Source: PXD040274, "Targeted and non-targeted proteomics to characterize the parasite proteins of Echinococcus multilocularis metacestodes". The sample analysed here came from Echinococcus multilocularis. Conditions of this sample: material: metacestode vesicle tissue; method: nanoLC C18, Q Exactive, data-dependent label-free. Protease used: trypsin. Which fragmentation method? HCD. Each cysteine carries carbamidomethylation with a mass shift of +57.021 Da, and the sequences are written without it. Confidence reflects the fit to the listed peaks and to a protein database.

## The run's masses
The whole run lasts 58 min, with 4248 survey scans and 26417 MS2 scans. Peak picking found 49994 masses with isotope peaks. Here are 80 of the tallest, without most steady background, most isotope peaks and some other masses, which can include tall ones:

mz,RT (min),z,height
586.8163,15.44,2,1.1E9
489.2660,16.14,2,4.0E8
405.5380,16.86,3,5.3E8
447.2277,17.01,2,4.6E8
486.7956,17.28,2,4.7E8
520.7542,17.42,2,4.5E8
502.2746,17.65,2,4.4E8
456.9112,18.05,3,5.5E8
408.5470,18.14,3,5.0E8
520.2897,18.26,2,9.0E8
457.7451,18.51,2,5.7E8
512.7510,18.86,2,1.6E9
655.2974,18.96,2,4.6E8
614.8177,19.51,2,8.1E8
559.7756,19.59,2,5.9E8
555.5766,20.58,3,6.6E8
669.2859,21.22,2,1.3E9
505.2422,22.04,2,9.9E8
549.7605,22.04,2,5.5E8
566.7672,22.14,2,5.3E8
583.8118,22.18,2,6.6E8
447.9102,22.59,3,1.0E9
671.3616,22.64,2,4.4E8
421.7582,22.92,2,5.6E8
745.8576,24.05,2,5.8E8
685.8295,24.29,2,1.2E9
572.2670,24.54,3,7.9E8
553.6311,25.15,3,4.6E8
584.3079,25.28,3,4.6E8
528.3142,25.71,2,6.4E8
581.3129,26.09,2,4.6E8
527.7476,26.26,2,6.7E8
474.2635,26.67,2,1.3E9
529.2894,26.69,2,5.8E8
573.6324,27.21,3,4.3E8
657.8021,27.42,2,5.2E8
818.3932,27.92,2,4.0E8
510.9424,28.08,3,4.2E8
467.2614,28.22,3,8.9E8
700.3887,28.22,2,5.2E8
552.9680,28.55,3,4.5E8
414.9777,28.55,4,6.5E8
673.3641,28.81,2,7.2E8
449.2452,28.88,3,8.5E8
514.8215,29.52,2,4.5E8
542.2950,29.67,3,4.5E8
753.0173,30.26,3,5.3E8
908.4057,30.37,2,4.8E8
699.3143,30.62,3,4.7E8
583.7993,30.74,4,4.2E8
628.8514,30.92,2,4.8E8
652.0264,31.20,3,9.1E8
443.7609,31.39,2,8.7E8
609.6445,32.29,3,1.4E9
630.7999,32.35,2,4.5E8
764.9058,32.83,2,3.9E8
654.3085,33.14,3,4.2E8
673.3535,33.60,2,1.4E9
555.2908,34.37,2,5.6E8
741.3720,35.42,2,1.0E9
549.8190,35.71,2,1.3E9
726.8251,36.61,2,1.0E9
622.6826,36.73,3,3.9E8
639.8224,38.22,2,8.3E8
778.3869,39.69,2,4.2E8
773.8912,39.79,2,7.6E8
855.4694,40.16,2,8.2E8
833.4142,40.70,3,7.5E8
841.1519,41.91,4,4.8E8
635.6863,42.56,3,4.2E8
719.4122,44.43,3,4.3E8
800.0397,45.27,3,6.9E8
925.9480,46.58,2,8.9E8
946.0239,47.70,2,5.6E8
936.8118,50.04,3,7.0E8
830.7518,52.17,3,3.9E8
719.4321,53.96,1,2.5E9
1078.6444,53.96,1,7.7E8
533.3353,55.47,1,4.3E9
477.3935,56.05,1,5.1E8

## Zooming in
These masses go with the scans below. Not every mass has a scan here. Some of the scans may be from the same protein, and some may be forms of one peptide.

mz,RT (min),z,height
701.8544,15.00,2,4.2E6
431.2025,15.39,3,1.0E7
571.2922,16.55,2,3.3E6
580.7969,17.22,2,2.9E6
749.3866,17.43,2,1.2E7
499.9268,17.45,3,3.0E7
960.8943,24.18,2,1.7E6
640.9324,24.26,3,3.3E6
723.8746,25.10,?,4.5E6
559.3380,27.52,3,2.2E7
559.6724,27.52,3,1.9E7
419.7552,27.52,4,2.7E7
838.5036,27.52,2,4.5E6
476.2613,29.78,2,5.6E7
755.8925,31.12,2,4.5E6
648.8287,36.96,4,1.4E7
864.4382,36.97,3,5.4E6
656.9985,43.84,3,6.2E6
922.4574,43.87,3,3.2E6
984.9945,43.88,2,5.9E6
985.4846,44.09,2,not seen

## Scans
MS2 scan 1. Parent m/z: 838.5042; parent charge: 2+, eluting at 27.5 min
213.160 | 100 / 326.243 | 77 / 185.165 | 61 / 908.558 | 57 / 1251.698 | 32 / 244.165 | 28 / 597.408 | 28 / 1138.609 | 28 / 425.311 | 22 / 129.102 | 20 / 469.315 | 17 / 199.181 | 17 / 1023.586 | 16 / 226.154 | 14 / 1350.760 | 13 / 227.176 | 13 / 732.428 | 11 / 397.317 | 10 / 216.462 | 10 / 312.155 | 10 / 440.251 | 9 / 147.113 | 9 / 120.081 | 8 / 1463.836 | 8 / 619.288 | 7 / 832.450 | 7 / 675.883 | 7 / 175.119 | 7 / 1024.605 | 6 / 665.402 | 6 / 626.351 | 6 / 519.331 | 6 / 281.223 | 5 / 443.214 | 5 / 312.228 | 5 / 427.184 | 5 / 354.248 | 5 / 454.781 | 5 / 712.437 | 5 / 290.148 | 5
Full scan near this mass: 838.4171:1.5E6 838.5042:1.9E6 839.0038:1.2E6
Plausible peptides:
1. VILVIDDPVDKPKPK, probability 99%
Fragment matches:
  129.102 y1-H2O
  147.113 y1
  185.165 a2
  199.181 IL-CO internal
  213.160 b2
  226.154 y2-H2O
  227.176 IL internal
  244.165 y2
  312.155 DPV internal
  326.243 b3
  354.248 y3-H2O
  397.317 a4
  425.311 b4
  427.184 DDPV internal
  440.251 PVDK internal
  443.214 VIDD internal
  454.781 y8++
  469.315 y4
  597.408 y5
  626.351 y11++
  665.402 PVDKPK internal
  675.883 y12++
  712.437 y6
  732.428 y13++
  908.558 y8
  1023.586 y9
  1138.609 y10
  1251.698 y11
  1350.760 y12
  1463.836 y13

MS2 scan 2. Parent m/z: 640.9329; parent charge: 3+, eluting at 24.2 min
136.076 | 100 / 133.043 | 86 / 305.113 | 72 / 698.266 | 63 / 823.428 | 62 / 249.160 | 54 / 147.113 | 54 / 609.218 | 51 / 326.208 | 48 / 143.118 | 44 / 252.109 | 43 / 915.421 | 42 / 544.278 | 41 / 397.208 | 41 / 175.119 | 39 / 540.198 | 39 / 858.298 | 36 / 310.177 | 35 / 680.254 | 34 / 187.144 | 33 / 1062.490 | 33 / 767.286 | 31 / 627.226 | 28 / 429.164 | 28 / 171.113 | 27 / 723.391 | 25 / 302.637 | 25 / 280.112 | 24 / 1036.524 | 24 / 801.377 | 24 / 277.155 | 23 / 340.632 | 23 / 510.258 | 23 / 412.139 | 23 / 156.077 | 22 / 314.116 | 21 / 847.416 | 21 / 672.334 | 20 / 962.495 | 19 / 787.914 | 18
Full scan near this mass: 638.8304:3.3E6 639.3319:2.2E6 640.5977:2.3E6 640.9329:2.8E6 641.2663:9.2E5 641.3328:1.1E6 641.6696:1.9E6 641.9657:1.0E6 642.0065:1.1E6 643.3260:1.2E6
Plausible peptides:
1. HNCQSACFNEQFSYK picked at isotope +1, probability 99%
Fragment matches:
  133.043 imm. C(cam)
  136.076 imm. Y
  147.113 y1
  252.109 b2
  305.113 b5-H2O++
  310.177 y2
  314.116 b5++
  340.632 b6-H2O++
  397.208 y3
  412.139 b3
  540.198 b4
  544.278 y4
  609.218 b5-H2O
  627.226 b5
  672.334 y5
  680.254 b6-H2O
  698.266 b6
  801.377 y6
  858.298 b7
  915.421 y7
  1062.490 y8

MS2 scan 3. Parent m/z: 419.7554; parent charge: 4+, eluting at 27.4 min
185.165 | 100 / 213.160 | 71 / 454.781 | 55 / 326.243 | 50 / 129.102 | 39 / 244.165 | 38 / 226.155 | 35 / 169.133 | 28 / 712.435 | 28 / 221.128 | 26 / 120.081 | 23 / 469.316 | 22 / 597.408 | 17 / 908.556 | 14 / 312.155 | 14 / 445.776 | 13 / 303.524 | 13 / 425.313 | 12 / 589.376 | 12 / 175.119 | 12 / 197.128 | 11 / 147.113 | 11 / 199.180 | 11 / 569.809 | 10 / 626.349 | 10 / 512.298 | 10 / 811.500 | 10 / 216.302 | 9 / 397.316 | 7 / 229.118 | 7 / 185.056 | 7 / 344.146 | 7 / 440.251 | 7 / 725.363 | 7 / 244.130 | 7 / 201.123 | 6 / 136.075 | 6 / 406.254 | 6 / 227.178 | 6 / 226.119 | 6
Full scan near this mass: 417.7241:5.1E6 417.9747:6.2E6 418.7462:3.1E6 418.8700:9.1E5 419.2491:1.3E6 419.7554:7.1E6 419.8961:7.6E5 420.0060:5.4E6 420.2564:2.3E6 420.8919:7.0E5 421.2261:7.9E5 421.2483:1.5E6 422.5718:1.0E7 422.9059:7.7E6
Same neutral mass as scan 1, in a different charge state and at about the same time. Recurring here: that scan's y1, y2, y4, y5, y6, y8, y8++ and y11++.
Plausible peptides:
1. VILVIDDPVDKPKPK, probability 99%
Fragment matches:
  129.102 y1-H2O
  147.113 y1
  169.133 PV-CO internal
  185.165 a2
  197.128 PV internal
  201.123 ID-CO internal
  213.160 b2
  226.155 y2-H2O
  229.118 ID internal
  244.130 DK internal
  244.165 y2
  303.524 y8+++
  312.155 DPV internal
  326.243 b3
  344.146 IDD internal
  397.316 a4
  406.254 y7++
  425.313 b4
  440.251 PVDK internal
  445.776 y8-H2O++
  454.781 y8++
  469.316 y4
  512.298 y9++
  569.809 y10++
  597.408 y5
  626.349 y11++
  712.435 y6
  811.500 y7
  908.556 y8

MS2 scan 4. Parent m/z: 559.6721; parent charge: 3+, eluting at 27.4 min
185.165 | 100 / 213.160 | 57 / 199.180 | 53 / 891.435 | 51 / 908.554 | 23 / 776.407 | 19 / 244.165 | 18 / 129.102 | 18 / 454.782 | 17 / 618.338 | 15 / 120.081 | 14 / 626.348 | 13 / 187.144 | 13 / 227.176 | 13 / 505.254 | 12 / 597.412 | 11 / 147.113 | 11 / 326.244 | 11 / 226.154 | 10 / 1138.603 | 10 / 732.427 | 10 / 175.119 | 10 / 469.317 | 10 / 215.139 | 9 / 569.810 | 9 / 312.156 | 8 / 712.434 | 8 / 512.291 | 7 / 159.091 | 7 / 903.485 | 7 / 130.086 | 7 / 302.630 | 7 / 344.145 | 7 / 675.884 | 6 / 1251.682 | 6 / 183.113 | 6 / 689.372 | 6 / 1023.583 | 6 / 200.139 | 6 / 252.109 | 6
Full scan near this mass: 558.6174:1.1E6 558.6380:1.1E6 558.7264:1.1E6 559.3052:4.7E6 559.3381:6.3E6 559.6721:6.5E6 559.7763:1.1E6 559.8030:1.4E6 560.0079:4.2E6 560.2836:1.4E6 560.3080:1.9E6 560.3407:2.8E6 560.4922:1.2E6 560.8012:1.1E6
Plausible peptides:
1. VILVIDDPVDKPKPK picked at isotope +1, probability 99%
Fragment matches:
  129.102 y1-H2O
  130.086 y1-NH3
  147.113 y1
  185.165 a2
  199.180 IL-CO internal
  213.160 b2
  226.154 y2-H2O
  227.176 IL internal
  244.165 y2
  312.156 DPV internal
  326.244 b3
  344.145 IDD internal
  454.782 y8++
  469.317 y4
  512.291 y9++
  569.810 y10++
  597.412 y5
  626.348 y11++
  675.884 y12++
  712.434 y6
  732.427 y13++
  908.554 y8
  1023.583 y9
  1138.603 y10
  1251.682 y11

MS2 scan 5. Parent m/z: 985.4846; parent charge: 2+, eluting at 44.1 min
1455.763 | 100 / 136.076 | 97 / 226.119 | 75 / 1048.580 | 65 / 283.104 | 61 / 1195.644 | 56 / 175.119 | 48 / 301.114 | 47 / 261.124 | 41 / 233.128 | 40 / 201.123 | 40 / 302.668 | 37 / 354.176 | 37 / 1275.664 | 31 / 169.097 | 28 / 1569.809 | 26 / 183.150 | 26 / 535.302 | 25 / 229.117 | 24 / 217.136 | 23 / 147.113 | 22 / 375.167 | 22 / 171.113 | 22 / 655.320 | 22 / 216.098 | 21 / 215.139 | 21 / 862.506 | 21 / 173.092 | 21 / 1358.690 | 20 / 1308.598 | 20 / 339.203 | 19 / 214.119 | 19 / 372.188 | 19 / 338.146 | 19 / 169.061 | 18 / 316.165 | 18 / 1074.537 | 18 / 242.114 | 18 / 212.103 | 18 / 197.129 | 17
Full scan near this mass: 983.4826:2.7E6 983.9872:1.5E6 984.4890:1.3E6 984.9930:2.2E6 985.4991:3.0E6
Plausible peptides:
1. EGNVN(deam)PYFGETLIFNVR, probability 70%
2. EGNVNPYFGETLIFNVR picked at isotope +1, probability 15%
The extra dalton could be deamidation or an isotope peak.
Fragment matches, assuming the first:
  136.076 imm. Y
  169.061 b2-H2O
  175.119 y1
  197.129 TL-H2O internal
  214.119 NV internal
  215.139 TL internal
  233.128 PY-CO internal
  261.124 PY internal
  283.104 b3-H2O
  301.114 b3
  535.302 y4
  862.506 y7
  1048.580 y9
  1195.644 y10
  1455.763 y12

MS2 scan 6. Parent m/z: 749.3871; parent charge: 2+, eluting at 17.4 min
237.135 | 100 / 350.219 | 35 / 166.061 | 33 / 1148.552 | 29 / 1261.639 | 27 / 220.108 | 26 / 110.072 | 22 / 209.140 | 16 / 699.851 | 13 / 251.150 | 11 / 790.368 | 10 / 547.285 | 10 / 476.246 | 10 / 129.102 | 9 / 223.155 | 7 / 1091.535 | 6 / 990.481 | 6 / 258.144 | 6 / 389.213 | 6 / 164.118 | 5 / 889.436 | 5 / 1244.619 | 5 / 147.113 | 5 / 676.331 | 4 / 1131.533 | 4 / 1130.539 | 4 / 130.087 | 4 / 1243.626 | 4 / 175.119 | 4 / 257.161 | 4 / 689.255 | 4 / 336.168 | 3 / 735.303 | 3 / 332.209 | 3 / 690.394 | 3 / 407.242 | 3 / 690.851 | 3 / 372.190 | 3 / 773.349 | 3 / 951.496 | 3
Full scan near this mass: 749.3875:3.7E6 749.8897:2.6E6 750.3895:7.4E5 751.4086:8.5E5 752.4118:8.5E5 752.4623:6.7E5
Plausible peptides:
1. VHLGTTVNEASNQK, probability 99%
Fragment matches:
  110.072 imm. H
  129.102 y1-H2O
  130.087 y1-NH3
  147.113 y1
  209.140 a2
  223.155 HL-CO internal
  237.135 b2
  251.150 HL internal
  257.161 y2-H2O
  258.144 y2-NH3
  332.209 b3-H2O
  350.219 b3
  372.190 y3-NH3
  389.213 y3
  407.242 b4
  476.246 y4
  547.285 y5
  676.331 y6
  690.394 b7-H2O
  690.851 y13-H2O++
  699.851 y13++
  773.349 y7-NH3
  790.368 y7
  889.436 y8
  951.496 b9
  990.481 y9
  1091.535 y10
  1130.539 y11-H2O
  1131.533 y11-NH3
  1148.552 y11
  1243.626 y12-H2O
  1244.619 y12-NH3
  1261.639 y12

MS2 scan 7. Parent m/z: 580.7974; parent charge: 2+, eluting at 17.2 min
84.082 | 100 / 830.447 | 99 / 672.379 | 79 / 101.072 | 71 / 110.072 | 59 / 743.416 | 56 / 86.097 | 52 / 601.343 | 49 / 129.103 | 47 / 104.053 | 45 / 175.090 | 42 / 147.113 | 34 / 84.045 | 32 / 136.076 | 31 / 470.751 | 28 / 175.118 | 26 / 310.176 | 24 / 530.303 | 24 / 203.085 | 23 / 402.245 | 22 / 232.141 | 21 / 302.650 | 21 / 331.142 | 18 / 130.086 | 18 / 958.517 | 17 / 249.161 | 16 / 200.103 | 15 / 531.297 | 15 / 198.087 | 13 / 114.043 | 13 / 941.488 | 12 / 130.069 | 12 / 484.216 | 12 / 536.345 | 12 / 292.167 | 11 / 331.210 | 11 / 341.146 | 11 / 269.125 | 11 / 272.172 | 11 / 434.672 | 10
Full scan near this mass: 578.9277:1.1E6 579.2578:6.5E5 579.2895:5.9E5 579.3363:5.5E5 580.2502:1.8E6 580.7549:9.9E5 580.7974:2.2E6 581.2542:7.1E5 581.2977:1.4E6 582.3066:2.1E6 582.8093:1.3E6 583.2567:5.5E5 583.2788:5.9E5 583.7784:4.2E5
Plausible peptides:
1. MAQSAAAQAVGR, probability 99%
Fragment matches:
  84.045 imm. Q-NH3
  101.072 imm. Q
  104.053 imm. M
  175.090 a2
  175.118 y1
  200.103 AQ internal
  203.085 b2
  232.141 y2
  331.142 b3
  331.210 y3
  402.245 y4
  470.751 y10-H2O++
  530.303 y5
  601.343 y6
  672.379 y7
  743.416 y8
  830.447 y9
  941.488 y10-NH3
  958.517 y10

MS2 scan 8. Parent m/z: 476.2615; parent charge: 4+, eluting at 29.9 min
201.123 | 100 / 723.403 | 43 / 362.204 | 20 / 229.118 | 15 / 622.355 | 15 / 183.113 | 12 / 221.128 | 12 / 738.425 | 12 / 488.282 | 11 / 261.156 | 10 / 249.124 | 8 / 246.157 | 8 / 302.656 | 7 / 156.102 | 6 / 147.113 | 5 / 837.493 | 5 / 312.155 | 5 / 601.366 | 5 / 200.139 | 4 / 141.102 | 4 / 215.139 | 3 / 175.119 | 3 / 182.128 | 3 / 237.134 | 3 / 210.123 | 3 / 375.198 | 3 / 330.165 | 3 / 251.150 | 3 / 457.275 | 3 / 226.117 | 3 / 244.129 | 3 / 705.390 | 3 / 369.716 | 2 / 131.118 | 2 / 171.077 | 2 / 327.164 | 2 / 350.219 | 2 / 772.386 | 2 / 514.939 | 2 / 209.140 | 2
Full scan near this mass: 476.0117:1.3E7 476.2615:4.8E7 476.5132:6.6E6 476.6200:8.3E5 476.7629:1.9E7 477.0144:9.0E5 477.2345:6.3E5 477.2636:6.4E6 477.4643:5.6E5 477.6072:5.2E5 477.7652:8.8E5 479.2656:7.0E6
Plausible peptides:
1. QVLQSEELHVHILEAR picked at isotope +1, probability 90%
Fragment matches:
  175.119 y1
  200.139 a2
  210.123 b2-H2O
  246.157 y2
  369.716 y6++
  375.198 y3
  488.282 y4
  601.366 y5
  738.425 y6
  837.493 y7

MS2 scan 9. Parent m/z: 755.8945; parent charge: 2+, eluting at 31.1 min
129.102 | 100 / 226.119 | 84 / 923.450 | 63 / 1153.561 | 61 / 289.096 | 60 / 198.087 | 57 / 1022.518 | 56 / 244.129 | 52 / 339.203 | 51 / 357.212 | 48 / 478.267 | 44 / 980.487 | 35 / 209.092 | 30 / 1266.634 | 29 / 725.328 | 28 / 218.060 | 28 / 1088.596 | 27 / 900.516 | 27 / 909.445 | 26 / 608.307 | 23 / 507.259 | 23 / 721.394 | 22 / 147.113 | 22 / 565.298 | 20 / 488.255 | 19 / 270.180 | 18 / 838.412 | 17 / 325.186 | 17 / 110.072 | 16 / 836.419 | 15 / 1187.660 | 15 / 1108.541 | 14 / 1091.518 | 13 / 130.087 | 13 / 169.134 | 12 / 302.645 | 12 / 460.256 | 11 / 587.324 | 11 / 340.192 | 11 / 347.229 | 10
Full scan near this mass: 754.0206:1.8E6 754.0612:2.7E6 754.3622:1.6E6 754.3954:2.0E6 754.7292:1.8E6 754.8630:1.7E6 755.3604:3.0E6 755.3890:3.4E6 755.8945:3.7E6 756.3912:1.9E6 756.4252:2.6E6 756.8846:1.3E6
Plausible peptides:
1. DKLMVSDLTCSIK picked at isotope +1, probability 90%
Fragment matches:
  129.102 y1-H2O
  130.087 y1-NH3
  147.113 y1
  226.119 b2-H2O
  244.129 b2
  339.203 b3-H2O
  347.229 y3
  357.212 b3
  460.256 a4
  488.255 b4
  507.259 y4
  587.324 b5
  608.307 y5
  721.394 y6
  836.419 y7
  923.450 y8
  1022.518 y9
  1153.561 y10
  1266.634 y11

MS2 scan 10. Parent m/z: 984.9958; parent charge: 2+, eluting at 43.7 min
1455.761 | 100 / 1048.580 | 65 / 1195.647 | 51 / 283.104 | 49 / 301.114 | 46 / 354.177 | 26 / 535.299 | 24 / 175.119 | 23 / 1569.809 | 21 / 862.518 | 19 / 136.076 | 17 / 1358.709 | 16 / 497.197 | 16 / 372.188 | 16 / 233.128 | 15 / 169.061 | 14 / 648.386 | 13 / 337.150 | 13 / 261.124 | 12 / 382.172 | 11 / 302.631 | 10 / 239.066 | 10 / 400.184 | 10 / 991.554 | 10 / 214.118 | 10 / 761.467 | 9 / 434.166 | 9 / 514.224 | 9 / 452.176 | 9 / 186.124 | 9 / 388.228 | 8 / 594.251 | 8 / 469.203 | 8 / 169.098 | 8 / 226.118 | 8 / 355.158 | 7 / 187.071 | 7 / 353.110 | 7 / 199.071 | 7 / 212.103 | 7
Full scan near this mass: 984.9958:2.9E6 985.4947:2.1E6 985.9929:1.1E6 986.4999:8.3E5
Plausible peptides:
1. EGNVNPYFGETLIFNVR, probability 99%
Fragment matches:
  136.076 imm. Y
  169.061 b2-H2O
  175.119 y1
  186.124 NV-CO internal
  187.071 b2
  212.103 NP internal
  214.118 NV internal
  233.128 PY-CO internal
  261.124 PY internal
  283.104 b3-H2O
  301.114 b3
  372.188 a4
  382.172 b4-H2O
  388.228 y3
  400.184 b4
  497.197 b5-NH3
  514.224 b5
  535.299 y4
  594.251 b6-NH3
  648.386 y5
  761.467 y6
  862.518 y7
  991.554 y8
  1048.580 y9
  1195.647 y10
  1358.709 y11
  1455.761 y12
  1569.809 y13

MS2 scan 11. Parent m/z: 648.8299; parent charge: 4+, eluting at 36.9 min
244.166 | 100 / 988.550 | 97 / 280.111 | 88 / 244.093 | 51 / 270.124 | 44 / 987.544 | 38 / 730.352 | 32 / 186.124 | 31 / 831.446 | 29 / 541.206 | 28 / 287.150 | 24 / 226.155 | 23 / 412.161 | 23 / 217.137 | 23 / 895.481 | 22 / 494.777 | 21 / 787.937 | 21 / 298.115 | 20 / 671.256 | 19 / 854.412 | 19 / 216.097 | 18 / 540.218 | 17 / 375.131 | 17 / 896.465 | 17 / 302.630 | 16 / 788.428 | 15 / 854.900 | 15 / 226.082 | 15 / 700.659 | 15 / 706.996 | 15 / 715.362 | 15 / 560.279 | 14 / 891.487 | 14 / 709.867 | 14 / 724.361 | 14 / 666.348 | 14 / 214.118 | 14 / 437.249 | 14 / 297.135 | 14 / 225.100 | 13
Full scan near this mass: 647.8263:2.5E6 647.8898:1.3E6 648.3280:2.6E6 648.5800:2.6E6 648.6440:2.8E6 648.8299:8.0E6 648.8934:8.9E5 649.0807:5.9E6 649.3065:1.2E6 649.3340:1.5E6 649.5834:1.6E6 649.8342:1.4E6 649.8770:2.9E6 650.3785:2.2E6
Plausible peptides:
1. QWNEMIQSPGRPVAMWHSIVPK picked at isotope +1, probability 60%
2. none of these, probability 40%
Fragment matches:
  226.155 y2-H2O
  244.166 y2
  287.150 a2
  297.135 b2-H2O
  298.115 b2-NH3
  375.131 NEM internal
  412.161 b3-NH3
  437.249 HSIV internal
  540.218 b4-H2O
  541.206 b4-NH3
  671.256 b5-H2O
  787.937 y14++
  831.446 y15++
  854.412 b15-H2O++
  854.900 b15-NH3++
  895.481 y16++

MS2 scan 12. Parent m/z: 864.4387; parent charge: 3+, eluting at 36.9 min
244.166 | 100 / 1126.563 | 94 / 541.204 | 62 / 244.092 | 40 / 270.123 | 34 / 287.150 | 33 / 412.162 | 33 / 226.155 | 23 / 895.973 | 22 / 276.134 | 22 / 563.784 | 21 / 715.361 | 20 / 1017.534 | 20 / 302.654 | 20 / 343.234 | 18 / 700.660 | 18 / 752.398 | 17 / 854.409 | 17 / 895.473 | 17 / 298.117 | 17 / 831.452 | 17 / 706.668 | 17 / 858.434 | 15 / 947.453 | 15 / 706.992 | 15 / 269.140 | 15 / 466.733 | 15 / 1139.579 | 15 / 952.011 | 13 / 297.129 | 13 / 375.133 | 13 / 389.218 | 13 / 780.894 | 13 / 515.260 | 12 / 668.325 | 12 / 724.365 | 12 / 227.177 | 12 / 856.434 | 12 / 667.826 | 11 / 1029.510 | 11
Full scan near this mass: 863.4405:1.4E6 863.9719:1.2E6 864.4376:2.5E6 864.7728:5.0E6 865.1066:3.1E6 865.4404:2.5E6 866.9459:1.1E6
Plausible peptides:
1. QWNEMIQSPGRPVAMWHSIVPK, probability 90%
Fragment matches:
  226.155 y2-H2O
  244.092 NE internal
  244.166 y2
  287.150 a2
  297.129 b2-H2O
  298.117 b2-NH3
  343.234 y3
  375.133 NEM internal
  412.162 b3-NH3
  541.204 b4-NH3
  831.452 y15++
  854.409 b15-H2O++
  858.434 parent-H2O+++
  895.473 y16++
  895.973 y16++ iso1
  947.453 b16-H2O++
  952.011 y17++
  1017.534 y18++

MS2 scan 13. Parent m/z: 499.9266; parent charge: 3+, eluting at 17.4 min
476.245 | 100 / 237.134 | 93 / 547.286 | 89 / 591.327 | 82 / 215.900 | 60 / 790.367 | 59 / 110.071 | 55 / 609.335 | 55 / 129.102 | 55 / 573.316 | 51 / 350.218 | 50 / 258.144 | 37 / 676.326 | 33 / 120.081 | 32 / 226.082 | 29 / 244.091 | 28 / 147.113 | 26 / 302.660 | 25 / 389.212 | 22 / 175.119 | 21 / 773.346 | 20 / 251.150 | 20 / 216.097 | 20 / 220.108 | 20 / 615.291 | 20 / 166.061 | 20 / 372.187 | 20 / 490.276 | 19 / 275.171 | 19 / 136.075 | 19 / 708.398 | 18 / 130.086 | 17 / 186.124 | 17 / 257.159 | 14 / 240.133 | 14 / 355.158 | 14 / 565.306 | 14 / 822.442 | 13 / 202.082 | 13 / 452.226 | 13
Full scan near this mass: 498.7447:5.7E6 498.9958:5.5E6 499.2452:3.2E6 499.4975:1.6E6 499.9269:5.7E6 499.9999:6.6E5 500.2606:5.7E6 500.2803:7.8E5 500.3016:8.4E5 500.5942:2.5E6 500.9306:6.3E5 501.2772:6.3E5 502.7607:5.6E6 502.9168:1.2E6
The same neutral mass as scan 6, in a different charge state and at about the same time. The peaks in common include that scan's b2, b3, y1, y3, y4, y5, y6 and y7.
Plausible peptides:
1. VHLGTTVNEASNQK, probability 99%
Fragment matches:
  110.071 imm. H
  129.102 y1-H2O
  130.086 y1-NH3
  147.113 y1
  202.082 SN internal
  216.097 NE-CO internal
  226.082 NE-H2O internal
  237.134 b2
  244.091 NE internal
  251.150 HL internal
  257.159 y2-H2O
  258.144 y2-NH3
  275.171 y2
  350.218 b3
  372.187 y3-NH3
  389.212 y3
  476.245 y4
  490.276 b5-H2O
  547.286 y5
  591.327 b6-H2O
  609.335 b6
  676.326 y6
  708.398 b7
  773.346 y7-NH3
  790.367 y7
  822.442 b8

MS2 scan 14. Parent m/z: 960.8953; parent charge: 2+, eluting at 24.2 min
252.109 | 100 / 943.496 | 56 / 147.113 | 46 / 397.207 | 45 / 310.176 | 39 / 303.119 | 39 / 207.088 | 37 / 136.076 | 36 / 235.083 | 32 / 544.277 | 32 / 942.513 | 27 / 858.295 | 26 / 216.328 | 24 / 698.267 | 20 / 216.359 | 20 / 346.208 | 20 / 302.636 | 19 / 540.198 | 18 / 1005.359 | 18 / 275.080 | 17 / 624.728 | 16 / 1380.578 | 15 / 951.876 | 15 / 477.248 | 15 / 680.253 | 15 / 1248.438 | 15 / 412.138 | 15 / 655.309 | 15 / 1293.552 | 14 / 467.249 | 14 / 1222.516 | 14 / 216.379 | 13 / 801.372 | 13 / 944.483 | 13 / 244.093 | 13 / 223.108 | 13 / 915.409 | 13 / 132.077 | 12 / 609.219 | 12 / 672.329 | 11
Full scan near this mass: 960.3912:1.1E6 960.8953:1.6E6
Plausible peptides:
1. HNCQSACFNEQFSYK picked at isotope +1, probability 99%
Fragment matches:
  136.076 imm. Y
  147.113 y1
  235.083 b2-NH3
  244.093 NE internal
  252.109 b2
  275.080 NC internal
  310.176 y2
  397.207 y3
  412.138 b3
  540.198 b4
  544.277 y4
  609.219 b5-H2O
  624.728 b10++
  655.309 y5-NH3
  672.329 y5
  680.253 b6-H2O
  698.267 b6
  801.372 y6
  858.295 b7
  915.409 y7
  951.876 parent-NH3++
  1005.359 b8
  1222.516 y9
  1248.438 b10
  1293.552 y10
  1380.578 y11

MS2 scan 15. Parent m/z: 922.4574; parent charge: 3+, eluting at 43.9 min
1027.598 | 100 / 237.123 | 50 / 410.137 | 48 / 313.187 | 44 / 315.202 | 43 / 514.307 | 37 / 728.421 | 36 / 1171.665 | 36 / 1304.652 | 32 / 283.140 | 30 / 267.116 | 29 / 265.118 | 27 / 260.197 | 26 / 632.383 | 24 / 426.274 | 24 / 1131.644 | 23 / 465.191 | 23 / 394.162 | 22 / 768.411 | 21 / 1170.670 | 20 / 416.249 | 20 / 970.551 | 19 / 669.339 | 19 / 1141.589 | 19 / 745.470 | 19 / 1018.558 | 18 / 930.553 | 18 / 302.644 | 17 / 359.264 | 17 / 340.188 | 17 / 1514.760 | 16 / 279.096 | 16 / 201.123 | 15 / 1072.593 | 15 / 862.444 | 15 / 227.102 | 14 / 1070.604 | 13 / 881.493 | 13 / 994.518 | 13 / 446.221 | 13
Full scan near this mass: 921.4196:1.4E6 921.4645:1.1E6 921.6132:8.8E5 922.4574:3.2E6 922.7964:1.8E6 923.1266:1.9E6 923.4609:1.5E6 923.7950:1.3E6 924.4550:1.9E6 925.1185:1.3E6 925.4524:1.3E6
Plausible peptides:
1. TYEAVGYLGPSLGADDEPGQLCIVLK, probability 90%
Fragment matches:
  237.123 a2
  260.197 y2
  265.118 b2
  283.140 PGQ internal
  359.264 y3
  394.162 b3
  465.191 b4
  514.307 y9++
  632.383 y5
  669.339 PGQLCI internal
  745.470 y6
  930.553 y8
  1027.598 y9
  1514.760 y14

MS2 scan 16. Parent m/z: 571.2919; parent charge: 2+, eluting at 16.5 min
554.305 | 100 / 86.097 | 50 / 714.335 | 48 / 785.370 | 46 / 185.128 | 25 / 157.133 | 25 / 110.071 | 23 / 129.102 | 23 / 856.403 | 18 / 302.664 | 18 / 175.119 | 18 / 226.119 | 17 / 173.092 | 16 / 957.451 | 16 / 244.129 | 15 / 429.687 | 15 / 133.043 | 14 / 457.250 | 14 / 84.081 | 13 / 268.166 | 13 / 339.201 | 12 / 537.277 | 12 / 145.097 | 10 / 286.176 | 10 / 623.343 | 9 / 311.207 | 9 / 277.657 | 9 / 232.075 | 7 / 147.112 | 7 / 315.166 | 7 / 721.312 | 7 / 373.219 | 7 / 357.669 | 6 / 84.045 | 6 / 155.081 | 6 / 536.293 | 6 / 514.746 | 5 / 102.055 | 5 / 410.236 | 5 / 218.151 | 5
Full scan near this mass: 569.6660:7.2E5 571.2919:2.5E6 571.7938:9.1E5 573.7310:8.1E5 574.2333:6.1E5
Plausible peptides:
1. LATAACPPGQR, probability 99%
Fragment matches:
  84.045 imm. Q-NH3
  86.097 imm. L/I
  133.043 imm. C(cam)
  145.097 AT-CO internal
  155.081 PG internal
  157.133 a2
  173.092 AT internal
  175.119 y1
  185.128 b2
  226.119 ATA-H2O internal
  232.075 AC internal
  244.129 ATA internal
  268.166 b3-H2O
  277.657 y5++
  286.176 b3
  315.166 ATAA internal
  339.201 b4-H2O
  357.669 y6++
  410.236 b5-H2O
  457.250 y4
  514.746 y10++
  537.277 y5-NH3
  554.305 y5
  714.335 y6
  785.370 y7
  856.403 y8
  957.451 y9

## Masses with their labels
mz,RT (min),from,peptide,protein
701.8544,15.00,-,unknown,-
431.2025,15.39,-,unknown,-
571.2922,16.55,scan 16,LATAACPPGQR,Tyrosine--tRNA ligase (A0A068YGI7)
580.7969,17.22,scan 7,MAQSAAAQAVGR,Tyrosine--tRNA ligase (A0A068YGI7)
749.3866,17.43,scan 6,VHLGTTVNEASNQK,Synaptotagmin 2 (A0A068YJD2)
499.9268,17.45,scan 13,VHLGTTVNEASNQK,Synaptotagmin 2 (A0A068YJD2)
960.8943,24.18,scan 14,HNCQSACFNEQFSYK picked at isotope +1,Synaptotagmin 2 (A0A068YJD2)
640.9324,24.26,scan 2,HNCQSACFNEQFSYK picked at isotope +1,Synaptotagmin 2 (A0A068YJD2)
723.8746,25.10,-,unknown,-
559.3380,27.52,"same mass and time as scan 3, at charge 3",VILVIDDPVDKPKPK,Synaptotagmin 2 (A0A068YJD2)
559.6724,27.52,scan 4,VILVIDDPVDKPKPK picked at isotope +1,Synaptotagmin 2 (A0A068YJD2)
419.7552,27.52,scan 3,VILVIDDPVDKPKPK,Synaptotagmin 2 (A0A068YJD2)
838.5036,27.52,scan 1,VILVIDDPVDKPKPK,Synaptotagmin 2 (A0A068YJD2)
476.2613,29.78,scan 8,QVLQSEELHVHILEAR picked at isotope +1,Synaptotagmin 2 (A0A068YJD2)
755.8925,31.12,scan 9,DKLMVSDLTCSIK picked at isotope +1,Synaptotagmin 2 (A0A068YJD2)
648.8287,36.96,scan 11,QWNEMIQSPGRPVAMWHSIVPK picked at isotope +1 (uncertain),"Synaptotagmin 2 (A0A068YJD2), if the peptide is right"
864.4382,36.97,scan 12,QWNEMIQSPGRPVAMWHSIVPK,Synaptotagmin 2 (A0A068YJD2)
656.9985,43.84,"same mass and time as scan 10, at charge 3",EGNVNPYFGETLIFNVR,Synaptotagmin 2 (A0A068YJD2)
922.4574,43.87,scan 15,TYEAVGYLGPSLGADDEPGQLCIVLK,Synaptotagmin 2 (A0A068YJD2)
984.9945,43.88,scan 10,EGNVNPYFGETLIFNVR,Synaptotagmin 2 (A0A068YJD2)
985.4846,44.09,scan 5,EGNVN(deam)PYFGETLIFNVR (uncertain),Synaptotagmin 2 (A0A068YJD2)

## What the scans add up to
- Scans 1, 2, 3, 4, 5, 6, 8, 9, 10, 12, 13, 14 and 15: 8 peptides of Synaptotagmin 2 (EmuJ_001009500, A0A068YJD2). These scans cover residues 140-154, 168-182, 228-269, 306-322, 324-336 and 350-385 of its 421 residues. Scan 11 may belong here too.
- Scans 7 and 16: 2 peptides of Tyrosine--tRNA ligase (EmuJ_001147800, A0A068YGI7). These scans cover residues 245-255 and 644-655 of its 987 residues.